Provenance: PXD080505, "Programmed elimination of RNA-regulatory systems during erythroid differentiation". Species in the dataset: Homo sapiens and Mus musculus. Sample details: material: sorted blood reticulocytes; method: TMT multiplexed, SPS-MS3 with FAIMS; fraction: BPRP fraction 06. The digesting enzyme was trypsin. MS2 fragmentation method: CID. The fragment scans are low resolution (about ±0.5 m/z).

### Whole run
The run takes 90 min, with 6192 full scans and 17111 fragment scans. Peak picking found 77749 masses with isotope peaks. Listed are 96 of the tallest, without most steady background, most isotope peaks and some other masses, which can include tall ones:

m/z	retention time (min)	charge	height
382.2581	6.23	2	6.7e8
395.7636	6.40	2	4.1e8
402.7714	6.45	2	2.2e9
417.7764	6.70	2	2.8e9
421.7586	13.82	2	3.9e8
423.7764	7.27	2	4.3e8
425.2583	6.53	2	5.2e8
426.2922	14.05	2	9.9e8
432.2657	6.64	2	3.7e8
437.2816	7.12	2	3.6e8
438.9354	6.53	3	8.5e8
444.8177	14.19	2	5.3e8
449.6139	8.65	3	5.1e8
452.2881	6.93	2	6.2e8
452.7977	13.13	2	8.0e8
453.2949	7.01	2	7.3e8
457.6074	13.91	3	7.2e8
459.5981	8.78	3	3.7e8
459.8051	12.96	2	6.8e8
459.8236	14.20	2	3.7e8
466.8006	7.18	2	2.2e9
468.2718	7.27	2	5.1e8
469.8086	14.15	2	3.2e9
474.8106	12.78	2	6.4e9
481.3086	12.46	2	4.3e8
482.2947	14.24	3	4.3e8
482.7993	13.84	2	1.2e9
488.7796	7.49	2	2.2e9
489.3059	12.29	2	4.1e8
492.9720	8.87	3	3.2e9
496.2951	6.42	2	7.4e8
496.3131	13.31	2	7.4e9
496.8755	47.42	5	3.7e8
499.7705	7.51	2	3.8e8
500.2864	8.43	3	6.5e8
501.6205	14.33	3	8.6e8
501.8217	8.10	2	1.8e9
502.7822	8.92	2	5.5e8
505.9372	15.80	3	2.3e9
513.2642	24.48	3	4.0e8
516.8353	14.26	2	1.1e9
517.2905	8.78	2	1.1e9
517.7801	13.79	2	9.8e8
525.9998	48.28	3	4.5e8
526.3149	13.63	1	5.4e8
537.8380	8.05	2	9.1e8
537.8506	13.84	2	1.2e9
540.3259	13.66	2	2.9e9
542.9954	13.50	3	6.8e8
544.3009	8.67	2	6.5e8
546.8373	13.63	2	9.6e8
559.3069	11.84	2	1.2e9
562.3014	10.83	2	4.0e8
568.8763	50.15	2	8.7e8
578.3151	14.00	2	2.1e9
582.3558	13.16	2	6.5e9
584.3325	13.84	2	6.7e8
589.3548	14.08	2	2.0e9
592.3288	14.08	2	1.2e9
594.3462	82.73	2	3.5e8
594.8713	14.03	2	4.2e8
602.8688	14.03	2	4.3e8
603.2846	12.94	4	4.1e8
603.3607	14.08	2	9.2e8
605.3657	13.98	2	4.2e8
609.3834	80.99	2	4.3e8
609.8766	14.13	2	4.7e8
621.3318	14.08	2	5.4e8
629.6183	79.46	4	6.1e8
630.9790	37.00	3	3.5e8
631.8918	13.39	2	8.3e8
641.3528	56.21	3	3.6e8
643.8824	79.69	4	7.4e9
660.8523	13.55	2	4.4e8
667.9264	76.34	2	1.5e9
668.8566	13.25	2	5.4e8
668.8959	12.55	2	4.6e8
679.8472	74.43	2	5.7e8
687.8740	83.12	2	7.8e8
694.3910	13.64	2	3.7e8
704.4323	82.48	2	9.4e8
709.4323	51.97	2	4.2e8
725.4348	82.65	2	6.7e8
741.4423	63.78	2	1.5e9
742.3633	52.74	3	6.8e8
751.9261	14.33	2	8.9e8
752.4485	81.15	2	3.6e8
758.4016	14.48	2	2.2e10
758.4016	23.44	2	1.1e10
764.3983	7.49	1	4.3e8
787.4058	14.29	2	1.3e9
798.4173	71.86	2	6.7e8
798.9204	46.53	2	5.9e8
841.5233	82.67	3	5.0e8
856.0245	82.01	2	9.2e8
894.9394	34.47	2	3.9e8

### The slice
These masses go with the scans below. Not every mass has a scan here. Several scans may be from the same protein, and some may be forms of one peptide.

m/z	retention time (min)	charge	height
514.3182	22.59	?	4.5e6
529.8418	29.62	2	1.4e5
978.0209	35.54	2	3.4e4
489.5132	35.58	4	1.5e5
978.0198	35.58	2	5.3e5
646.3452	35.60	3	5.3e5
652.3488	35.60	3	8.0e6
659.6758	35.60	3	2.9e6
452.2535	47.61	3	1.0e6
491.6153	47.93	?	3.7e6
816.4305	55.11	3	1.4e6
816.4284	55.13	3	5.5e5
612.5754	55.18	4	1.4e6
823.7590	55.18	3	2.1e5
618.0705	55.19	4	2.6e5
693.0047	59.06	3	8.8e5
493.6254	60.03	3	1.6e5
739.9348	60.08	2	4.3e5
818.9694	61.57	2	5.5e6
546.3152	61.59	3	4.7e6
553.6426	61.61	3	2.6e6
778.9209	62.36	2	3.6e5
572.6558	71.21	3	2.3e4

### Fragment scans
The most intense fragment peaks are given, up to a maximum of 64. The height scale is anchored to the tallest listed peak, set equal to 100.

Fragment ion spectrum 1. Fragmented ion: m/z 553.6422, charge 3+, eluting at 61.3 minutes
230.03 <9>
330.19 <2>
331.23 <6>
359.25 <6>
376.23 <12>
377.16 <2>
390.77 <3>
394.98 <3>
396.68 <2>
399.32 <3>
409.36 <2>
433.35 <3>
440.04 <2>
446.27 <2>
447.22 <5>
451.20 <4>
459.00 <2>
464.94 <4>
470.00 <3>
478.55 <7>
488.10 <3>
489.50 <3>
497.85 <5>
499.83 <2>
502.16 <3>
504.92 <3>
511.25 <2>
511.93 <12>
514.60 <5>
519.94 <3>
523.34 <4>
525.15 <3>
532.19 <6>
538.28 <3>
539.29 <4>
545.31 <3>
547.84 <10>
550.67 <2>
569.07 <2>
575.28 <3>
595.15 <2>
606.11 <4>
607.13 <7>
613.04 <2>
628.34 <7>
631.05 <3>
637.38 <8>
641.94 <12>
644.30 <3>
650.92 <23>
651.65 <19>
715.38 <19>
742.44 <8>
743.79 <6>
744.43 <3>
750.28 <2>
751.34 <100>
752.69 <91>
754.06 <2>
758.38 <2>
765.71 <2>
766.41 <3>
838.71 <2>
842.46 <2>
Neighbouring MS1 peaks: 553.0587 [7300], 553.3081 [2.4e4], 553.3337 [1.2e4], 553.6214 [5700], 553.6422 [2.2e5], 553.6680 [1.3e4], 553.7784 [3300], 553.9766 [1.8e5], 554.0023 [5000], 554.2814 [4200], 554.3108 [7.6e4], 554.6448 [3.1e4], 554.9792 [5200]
Plausible peptides:
1. (+229.16)-ESVVNLENFK(+229.16) + a sodium ion in place of a proton (+21.982 Da) (site open), probability 0.90
Ions assigned: 331.23 = a1; 376.23 = y1; 377.16 = y1 M+1; 446.27 = b2; 511.93 = b7++; 523.34 = y2; 545.31 = b3; 547.84 = precursor-H2O+++; 637.38 = y3; 644.30 = b4; 650.92 = y9++; 758.38 = b5

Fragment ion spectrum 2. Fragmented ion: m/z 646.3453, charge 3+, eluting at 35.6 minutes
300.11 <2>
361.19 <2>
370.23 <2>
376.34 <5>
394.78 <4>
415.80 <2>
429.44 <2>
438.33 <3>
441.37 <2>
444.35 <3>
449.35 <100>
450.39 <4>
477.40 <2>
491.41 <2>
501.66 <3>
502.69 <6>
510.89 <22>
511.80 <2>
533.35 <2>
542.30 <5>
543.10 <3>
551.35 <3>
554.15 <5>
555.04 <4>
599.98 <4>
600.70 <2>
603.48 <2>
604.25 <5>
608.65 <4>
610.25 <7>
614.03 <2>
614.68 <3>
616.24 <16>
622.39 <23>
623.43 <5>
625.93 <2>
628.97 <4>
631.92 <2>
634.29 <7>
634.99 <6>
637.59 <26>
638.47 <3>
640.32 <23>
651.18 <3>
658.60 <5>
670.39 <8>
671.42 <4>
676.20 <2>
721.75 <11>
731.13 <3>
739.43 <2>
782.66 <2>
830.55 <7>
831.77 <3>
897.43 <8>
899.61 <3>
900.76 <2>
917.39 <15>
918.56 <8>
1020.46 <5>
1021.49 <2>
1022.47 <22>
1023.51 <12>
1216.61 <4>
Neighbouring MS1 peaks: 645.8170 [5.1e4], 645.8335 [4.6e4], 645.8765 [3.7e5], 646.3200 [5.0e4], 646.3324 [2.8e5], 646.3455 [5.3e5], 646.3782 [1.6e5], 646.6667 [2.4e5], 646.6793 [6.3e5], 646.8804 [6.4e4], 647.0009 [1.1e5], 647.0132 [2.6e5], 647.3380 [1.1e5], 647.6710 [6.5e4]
Plausible peptides: unassigned

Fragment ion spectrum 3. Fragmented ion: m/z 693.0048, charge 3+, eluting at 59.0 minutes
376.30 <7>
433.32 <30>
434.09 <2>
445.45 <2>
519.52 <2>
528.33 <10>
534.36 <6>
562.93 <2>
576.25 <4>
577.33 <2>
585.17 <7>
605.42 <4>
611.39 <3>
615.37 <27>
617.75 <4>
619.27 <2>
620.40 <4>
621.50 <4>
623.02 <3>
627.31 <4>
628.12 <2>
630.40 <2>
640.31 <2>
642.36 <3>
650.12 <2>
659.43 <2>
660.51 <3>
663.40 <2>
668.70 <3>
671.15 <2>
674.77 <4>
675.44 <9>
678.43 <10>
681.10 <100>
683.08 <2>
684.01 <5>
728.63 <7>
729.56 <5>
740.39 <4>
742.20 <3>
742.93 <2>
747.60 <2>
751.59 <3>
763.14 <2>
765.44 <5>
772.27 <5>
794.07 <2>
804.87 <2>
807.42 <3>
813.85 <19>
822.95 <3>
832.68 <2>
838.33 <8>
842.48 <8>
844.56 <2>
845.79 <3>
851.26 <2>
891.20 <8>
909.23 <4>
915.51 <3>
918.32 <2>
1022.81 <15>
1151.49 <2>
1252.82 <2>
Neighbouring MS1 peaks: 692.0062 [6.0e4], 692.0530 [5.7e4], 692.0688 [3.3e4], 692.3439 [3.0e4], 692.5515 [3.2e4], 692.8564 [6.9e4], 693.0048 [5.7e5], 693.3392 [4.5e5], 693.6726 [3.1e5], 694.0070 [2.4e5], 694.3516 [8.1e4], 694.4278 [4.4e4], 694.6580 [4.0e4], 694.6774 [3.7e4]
Plausible peptides:
1. MEEGEVYAIETFGSTGK(+229.16), probability 0.99
Ions assigned: 376.30 = y1; 433.32 = y2; 528.33 = y8++; 534.36 = y3; 620.40 = y10++; 675.44 = b6; 678.43 = y5; 751.59 = y12++; 813.85 = b15-H2O++; 822.95 = b15++; 838.33 = b7; 842.48 = b16-H2O++; 844.56 = y14++; 1151.49 = b10

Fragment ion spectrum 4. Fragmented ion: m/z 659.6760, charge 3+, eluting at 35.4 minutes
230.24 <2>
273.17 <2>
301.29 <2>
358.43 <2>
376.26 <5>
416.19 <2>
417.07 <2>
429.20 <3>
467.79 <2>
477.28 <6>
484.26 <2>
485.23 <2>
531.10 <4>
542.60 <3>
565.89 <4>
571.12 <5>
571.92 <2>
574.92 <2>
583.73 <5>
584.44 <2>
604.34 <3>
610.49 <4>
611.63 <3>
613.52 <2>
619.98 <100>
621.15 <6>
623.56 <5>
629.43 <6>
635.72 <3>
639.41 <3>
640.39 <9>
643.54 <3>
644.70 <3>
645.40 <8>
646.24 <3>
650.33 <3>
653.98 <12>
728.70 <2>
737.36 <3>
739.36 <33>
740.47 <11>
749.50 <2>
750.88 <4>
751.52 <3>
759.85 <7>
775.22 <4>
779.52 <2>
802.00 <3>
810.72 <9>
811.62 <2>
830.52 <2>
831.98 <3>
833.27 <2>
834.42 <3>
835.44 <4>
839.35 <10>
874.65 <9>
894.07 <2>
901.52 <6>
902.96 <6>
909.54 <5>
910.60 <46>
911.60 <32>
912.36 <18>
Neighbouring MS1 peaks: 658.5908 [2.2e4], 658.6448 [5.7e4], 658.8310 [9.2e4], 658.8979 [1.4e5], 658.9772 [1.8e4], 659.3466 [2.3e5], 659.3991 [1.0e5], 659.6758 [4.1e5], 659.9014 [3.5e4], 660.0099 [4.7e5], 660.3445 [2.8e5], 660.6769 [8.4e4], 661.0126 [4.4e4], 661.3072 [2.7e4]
Plausible peptides:
1. (+229.16)-AGALQC(+57.02)SPSDVYTK(+229.16) with a sodium ion in place of a proton (+21.982 Da); the site is not settled, probability 0.90
Ions assigned: 301.29 = b1; 376.26 = y1; 429.20 = b3; 477.28 = y2; 619.98 = b10++; 640.39 = y3; 645.40 = y9-H2O++; 653.98 = precursor-H2O+++; 739.36 = y4; 740.47 = y4 M+1; 810.72 = y12++; 839.35 = y13++

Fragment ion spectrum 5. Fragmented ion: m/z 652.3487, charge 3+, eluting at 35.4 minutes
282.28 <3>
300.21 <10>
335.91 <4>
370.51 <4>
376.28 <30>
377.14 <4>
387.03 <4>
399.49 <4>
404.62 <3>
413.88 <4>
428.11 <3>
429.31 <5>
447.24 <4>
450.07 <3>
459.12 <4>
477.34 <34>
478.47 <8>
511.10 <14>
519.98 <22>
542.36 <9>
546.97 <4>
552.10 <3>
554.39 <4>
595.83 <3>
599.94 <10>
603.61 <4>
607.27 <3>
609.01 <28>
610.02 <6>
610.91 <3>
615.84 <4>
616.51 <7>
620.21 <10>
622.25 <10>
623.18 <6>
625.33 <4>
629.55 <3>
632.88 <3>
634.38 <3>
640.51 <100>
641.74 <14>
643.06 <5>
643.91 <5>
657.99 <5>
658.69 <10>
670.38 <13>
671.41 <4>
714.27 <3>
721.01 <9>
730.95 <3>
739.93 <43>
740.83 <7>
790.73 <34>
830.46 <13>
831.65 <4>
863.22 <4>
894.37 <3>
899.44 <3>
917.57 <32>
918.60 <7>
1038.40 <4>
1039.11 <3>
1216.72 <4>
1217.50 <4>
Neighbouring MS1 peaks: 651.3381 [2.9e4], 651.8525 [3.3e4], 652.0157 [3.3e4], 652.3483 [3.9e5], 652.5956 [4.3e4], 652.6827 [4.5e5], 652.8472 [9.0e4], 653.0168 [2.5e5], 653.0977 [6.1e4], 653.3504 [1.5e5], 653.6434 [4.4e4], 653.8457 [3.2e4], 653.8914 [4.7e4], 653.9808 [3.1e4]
Against scan 4, the neutral mass is about 21.98 Da lighter. The peaks in common include that scan's b3, y1, y2 and y3. Moved by the same mass, divided by the ion's charge: scan 4's b10++ to 609.01.
Plausible peptides:
1. (+229.16)-AGALQC(+57.02)SPSDVYTK(+229.16), probability 0.99
Ions assigned: 376.28 = y1; 377.14 = y1 M+1; 429.31 = b3; 477.34 = y2; 478.47 = y2 M+1; 511.10 = y7-H2O++ or y7-NH3++; 519.98 = y7++; 542.36 = b4; 599.94 = b10-H2O++; 609.01 = b10++; 640.51 = y3; 658.69 = b11++; 670.38 = b5; 671.41 = b5 M+1; 739.93 = b12++; 790.73 = b13++; 830.46 = b6; 831.65 = b6 M+1; 899.44 = b7-H2O; 917.57 = b7; 918.60 = b7 M+1; 1216.72 = b10

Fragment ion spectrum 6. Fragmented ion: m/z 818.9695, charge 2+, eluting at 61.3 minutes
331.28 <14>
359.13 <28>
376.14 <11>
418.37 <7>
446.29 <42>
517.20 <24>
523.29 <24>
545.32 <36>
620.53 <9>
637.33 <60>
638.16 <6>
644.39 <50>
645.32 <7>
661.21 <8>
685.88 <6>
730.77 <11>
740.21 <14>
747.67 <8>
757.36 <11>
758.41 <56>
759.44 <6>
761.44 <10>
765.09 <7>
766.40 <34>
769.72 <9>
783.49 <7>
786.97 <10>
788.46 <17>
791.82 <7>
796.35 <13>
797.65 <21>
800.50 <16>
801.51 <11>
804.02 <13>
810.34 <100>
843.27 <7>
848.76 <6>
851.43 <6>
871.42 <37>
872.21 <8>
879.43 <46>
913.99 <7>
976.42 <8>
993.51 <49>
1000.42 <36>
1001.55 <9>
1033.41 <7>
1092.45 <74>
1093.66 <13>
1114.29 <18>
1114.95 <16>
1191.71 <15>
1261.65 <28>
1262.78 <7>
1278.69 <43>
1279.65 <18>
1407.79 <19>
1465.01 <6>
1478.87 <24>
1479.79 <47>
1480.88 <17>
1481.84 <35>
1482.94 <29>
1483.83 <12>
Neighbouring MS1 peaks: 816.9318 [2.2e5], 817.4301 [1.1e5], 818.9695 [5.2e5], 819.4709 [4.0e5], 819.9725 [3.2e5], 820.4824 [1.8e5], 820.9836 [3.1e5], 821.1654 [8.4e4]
Relative to scan 1, the neutral mass is about 21.98 Da lighter. Recurring here: that scan's b2, b3, b4, b5, y1, y2 and y3.
Plausible peptides:
1. (+229.16)-ESVVNLENFK(+229.16), probability 0.99
Ions assigned: 331.28 = a1; 359.13 = b1; 376.14 = y1; 418.37 = a2; 446.29 = b2; 517.20 = a3; 523.29 = y2; 545.32 = b3; 637.33 = y3; 638.16 = y3 M+1; 644.39 = b4; 645.32 = b4 M+1; 758.41 = b5; 759.44 = b5 M+1; 766.40 = y4; 810.34 = precursor-H2O++; 871.42 = b6; 879.43 = y5; 976.42 = y6-NH3; 993.51 = y6; 1000.42 = b7; 1001.55 = b7 M+1; 1092.45 = y7; 1191.71 = y8; 1261.65 = b9; 1262.78 = b9 M+1; 1278.69 = y9; 1279.65 = y9 M+1

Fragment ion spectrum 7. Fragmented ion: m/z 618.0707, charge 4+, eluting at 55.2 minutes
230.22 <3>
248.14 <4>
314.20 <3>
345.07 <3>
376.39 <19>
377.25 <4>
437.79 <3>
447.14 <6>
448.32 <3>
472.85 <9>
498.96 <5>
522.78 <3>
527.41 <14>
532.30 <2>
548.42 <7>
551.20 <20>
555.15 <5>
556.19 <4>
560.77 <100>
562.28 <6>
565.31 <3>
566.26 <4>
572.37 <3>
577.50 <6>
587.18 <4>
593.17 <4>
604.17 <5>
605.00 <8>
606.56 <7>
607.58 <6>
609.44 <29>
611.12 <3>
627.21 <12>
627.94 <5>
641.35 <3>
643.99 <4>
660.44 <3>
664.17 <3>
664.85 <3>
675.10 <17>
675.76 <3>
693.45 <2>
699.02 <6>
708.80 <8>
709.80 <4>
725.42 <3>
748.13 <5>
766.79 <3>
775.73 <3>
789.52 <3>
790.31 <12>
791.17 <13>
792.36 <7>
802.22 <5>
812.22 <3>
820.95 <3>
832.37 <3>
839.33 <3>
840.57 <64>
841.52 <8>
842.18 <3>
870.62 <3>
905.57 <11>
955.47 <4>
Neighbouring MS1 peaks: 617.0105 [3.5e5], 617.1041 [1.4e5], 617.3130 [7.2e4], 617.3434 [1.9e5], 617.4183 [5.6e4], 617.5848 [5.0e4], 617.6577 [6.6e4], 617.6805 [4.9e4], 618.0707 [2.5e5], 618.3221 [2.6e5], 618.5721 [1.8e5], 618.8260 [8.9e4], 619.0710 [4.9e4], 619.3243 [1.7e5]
Plausible peptides:
1. (+229.16)-DPNAYPQEHLYVMVNAK(+229.16) and a sodium ion in place of a proton (+21.982 Da), position not fixed by the fragments, probability 0.90
Ions assigned: 345.07 = b1; 376.39 = y1; 377.25 = y1 M+1; 447.14 = y2; 527.41 = y7++; 560.77 = y12+++; 627.21 = b4; 660.44 = y4; 790.31 = b5 or b11++; 791.17 = y5; 792.36 = y5 M+1; 840.57 = y12++; 905.57 = b13++

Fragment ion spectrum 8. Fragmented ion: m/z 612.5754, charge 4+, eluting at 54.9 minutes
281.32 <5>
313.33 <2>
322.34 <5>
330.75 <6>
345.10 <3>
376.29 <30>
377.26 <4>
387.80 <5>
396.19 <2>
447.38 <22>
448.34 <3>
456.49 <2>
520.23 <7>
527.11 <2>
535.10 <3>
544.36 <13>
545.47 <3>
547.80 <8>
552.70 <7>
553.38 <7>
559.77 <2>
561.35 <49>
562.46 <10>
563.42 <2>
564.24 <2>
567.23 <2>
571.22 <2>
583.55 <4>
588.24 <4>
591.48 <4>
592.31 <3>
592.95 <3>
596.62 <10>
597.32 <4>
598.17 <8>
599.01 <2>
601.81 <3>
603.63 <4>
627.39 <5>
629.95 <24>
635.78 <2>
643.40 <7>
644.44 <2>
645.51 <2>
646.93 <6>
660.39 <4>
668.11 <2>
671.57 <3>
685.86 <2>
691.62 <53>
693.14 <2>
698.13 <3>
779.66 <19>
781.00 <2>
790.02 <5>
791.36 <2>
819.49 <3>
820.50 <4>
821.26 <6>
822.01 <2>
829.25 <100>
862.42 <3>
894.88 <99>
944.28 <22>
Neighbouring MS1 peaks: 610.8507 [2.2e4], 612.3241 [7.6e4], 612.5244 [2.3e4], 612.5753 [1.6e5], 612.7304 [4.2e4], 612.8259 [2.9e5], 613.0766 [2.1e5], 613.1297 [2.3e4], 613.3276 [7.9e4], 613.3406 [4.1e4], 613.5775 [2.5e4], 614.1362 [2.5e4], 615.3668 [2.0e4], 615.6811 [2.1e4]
Against scan 7, the neutral mass is about 21.98 Da lighter. Shared peaks include scan 7's b4, y1, y2 and y4. Moved by the same mass, divided by the ion's charge: scan 7's b13++ to 894.88.
Plausible peptides:
1. (+229.16)-DPNAYPQEHLYVMVNAK(+229.16), probability 0.99
Ions assigned: 376.29 = y1; 377.26 = y1 M+1; 447.38 = y2; 448.34 = y2 M+1; 544.36 = y3-NH3; 545.47 = y3-NH3 M+1; 561.35 = y3; 562.46 = y3 M+1; 627.39 = b4; 660.39 = y4; 779.66 = b11++; 781.00 = y11++; 829.25 = b12++ or y12++; 894.88 = b13++; 944.28 = b14++

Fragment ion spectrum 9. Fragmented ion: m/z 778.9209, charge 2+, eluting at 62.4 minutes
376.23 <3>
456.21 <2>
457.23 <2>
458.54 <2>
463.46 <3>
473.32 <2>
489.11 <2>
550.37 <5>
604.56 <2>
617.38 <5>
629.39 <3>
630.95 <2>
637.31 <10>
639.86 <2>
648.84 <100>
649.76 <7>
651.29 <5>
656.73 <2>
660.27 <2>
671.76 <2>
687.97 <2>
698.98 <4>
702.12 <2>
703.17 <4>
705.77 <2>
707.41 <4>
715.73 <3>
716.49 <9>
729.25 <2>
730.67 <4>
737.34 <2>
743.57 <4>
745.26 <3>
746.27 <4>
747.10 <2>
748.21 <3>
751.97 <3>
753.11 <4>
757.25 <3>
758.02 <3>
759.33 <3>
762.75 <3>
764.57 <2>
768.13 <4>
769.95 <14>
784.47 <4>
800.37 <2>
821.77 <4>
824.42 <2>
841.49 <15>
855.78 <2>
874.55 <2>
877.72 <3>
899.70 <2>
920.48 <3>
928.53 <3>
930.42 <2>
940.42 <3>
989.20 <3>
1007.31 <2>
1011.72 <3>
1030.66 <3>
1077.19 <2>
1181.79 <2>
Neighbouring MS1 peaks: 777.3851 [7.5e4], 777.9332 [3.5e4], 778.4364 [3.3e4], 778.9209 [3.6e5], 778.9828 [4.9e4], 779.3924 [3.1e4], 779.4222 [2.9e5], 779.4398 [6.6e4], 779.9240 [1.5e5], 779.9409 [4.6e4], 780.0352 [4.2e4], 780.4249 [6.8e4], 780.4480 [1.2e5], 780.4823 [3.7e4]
Plausible peptides:
1. FLPGMAVGFSSSK(+229.16), probability 0.99
Ions assigned: 376.23 = y1; 463.46 = y2; 550.37 = y3; 617.38 = b6; 637.31 = y4; 648.84 = y11++; 716.49 = b7; 769.95 = precursor-H2O++; 784.47 = y5; 841.49 = y6; 920.48 = b9; 940.42 = y7; 1011.72 = y8

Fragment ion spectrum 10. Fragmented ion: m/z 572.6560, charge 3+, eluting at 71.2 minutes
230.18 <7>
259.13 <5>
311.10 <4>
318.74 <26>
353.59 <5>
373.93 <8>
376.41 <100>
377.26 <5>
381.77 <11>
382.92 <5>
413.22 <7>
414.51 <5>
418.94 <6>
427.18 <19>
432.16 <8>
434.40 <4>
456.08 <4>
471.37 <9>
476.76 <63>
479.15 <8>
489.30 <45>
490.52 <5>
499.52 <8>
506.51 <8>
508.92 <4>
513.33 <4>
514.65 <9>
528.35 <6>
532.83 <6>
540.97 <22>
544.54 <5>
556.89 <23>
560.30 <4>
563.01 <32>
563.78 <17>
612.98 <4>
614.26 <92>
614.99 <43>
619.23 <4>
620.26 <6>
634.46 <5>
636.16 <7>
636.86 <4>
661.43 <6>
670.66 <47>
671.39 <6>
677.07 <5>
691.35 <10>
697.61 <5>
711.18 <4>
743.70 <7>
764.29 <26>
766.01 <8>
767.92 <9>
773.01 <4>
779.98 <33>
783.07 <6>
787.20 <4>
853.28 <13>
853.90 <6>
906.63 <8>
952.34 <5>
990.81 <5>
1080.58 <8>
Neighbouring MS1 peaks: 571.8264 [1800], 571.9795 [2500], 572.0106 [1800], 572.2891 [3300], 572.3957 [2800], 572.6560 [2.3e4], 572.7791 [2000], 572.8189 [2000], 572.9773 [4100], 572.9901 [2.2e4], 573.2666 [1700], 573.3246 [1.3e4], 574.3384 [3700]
Plausible peptides:
1. (+229.16)-SMQNYVQFLK(+229.16), probability 0.99
Ions assigned: 318.74 = y3++; 376.41 = y1; 377.26 = y1 M+1; 427.18 = b5++; 432.16 = y5++; 471.37 = y2-H2O; 476.76 = b6++; 489.30 = y2; 540.97 = b7++; 614.26 = b8++; 670.66 = b9++; 764.29 = y4; 853.28 = b5; 952.34 = b6; 1080.58 = b7

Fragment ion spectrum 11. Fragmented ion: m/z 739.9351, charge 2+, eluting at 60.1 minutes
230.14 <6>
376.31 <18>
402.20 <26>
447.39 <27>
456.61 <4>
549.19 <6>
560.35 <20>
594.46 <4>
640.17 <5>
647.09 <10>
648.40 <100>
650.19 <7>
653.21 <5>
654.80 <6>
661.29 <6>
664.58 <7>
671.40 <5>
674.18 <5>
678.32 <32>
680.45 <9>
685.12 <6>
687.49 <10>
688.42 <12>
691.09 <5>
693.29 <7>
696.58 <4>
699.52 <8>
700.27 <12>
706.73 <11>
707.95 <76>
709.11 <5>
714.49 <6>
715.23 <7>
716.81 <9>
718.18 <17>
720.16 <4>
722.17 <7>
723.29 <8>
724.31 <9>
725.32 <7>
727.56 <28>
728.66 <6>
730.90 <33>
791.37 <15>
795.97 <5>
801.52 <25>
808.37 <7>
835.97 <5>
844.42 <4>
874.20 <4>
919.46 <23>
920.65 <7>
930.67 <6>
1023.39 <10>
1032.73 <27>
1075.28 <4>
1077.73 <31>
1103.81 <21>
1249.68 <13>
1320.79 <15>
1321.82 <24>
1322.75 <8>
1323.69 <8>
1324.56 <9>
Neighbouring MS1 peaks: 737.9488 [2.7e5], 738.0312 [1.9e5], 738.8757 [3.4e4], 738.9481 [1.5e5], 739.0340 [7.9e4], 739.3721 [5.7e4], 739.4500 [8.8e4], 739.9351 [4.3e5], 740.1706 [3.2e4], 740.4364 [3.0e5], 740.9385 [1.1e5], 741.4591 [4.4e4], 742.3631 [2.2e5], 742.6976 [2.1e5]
Plausible peptides:
1. (+229.16)-GDFELQIAK(+229.16), probability 0.99
Ions assigned: 376.31 = y1; 402.20 = b2; 447.39 = y2; 549.19 = b3; 560.35 = y3; 661.29 = b4-NH3; 671.40 = y4-NH3; 678.32 = b4; 688.42 = y4; 730.90 = precursor-H2O++; 791.37 = b5; 801.52 = y5; 919.46 = b6; 920.65 = b6 M+1; 930.67 = y6; 1077.73 = y7

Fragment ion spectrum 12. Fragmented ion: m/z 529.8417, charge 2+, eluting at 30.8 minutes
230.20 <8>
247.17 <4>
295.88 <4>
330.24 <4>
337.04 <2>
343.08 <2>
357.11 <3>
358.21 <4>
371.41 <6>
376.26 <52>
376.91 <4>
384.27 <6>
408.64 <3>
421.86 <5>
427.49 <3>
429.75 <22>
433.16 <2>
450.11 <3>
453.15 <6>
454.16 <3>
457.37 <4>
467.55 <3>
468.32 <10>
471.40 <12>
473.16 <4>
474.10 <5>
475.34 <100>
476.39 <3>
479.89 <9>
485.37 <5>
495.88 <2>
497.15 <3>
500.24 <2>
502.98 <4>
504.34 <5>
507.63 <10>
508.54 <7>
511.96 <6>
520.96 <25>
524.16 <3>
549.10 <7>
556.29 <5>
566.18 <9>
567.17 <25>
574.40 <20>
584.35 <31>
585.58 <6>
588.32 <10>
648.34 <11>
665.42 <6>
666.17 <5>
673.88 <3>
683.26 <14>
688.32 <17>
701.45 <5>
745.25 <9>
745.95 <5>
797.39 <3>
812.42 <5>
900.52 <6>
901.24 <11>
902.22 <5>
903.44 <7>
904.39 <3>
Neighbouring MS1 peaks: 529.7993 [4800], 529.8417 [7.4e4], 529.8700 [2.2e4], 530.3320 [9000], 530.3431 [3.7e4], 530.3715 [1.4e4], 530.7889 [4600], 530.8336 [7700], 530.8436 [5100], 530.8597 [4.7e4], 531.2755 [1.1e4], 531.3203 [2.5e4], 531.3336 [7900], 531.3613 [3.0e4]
Plausible peptides:
1. ISIGNVVK(+229.16), probability 0.99
Ions assigned: 358.21 = y1-H2O; 376.26 = y1; 429.75 = y6++; 457.37 = y2-H2O; 468.32 = b5-NH3; 475.34 = y2; 476.39 = y2 M+1; 485.37 = b5; 520.96 = precursor-H2O++; 574.40 = y3; 584.35 = b6; 665.42 = b7-H2O; 683.26 = b7; 688.32 = y4

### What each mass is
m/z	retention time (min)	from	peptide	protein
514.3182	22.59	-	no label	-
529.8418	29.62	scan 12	ISIGNVVK(+229.16)	Tln1
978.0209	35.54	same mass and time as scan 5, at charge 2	(+229.16)-AGALQC(+57.02)SPSDVYTK(+229.16)	Tln1
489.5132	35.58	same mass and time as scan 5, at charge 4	(+229.16)-AGALQC(+57.02)SPSDVYTK(+229.16)	Tln1
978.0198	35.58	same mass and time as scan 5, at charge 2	(+229.16)-AGALQC(+57.02)SPSDVYTK(+229.16)	Tln1
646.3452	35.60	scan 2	no label	-
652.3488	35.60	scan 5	(+229.16)-AGALQC(+57.02)SPSDVYTK(+229.16)	Tln1
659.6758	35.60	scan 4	(+229.16)-AGALQC(+57.02)SPSDVYTK(+229.16) with a sodium ion in place of a proton (+21.982 Da); the site is not settled	Tln1
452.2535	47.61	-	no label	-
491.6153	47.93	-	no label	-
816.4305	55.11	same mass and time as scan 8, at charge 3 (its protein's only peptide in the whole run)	(+229.16)-DPNAYPQEHLYVMVNAK(+229.16)	Clns1a (rests on one peptide)
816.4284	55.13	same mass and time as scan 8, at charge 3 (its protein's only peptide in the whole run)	(+229.16)-DPNAYPQEHLYVMVNAK(+229.16)	Clns1a (rests on one peptide)
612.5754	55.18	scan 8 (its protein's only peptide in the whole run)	(+229.16)-DPNAYPQEHLYVMVNAK(+229.16)	Clns1a (rests on one peptide)
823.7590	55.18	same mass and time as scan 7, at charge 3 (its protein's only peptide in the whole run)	(+229.16)-DPNAYPQEHLYVMVNAK(+229.16), carrying a sodium ion in place of a proton (+21.982 Da) at an undetermined site	Clns1a (rests on one peptide)
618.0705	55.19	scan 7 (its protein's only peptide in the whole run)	(+229.16)-DPNAYPQEHLYVMVNAK(+229.16) + a sodium ion in place of a proton (+21.982 Da) (site open)	Clns1a (rests on one peptide)
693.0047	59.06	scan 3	MEEGEVYAIETFGSTGK(+229.16)	Metap2
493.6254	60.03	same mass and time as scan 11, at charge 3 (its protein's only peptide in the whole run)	(+229.16)-GDFELQIAK(+229.16)	Haus3 (rests on one peptide)
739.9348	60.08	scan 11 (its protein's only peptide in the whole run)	(+229.16)-GDFELQIAK(+229.16)	Haus3 (rests on one peptide)
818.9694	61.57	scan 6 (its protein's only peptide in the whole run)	(+229.16)-ESVVNLENFK(+229.16)	Dapk2 (rests on one peptide)
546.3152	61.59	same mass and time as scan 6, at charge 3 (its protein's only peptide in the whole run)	(+229.16)-ESVVNLENFK(+229.16)	Dapk2 (rests on one peptide)
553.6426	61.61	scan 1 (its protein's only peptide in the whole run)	(+229.16)-ESVVNLENFK(+229.16), carrying a sodium ion in place of a proton (+21.982 Da) at an undetermined site	Dapk2 (rests on one peptide)
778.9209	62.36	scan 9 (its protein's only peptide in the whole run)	FLPGMAVGFSSSK(+229.16)	Srm (rests on one peptide)
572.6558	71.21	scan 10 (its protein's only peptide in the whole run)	(+229.16)-SMQNYVQFLK(+229.16)	Odf2 (rests on one peptide)

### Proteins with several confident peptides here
- Scans 4, 5 and 12: 2 peptides of Talin-1 (Tln1, P26039). These scans cover residues 8-15 and 1934-1947 of its 2541 residues.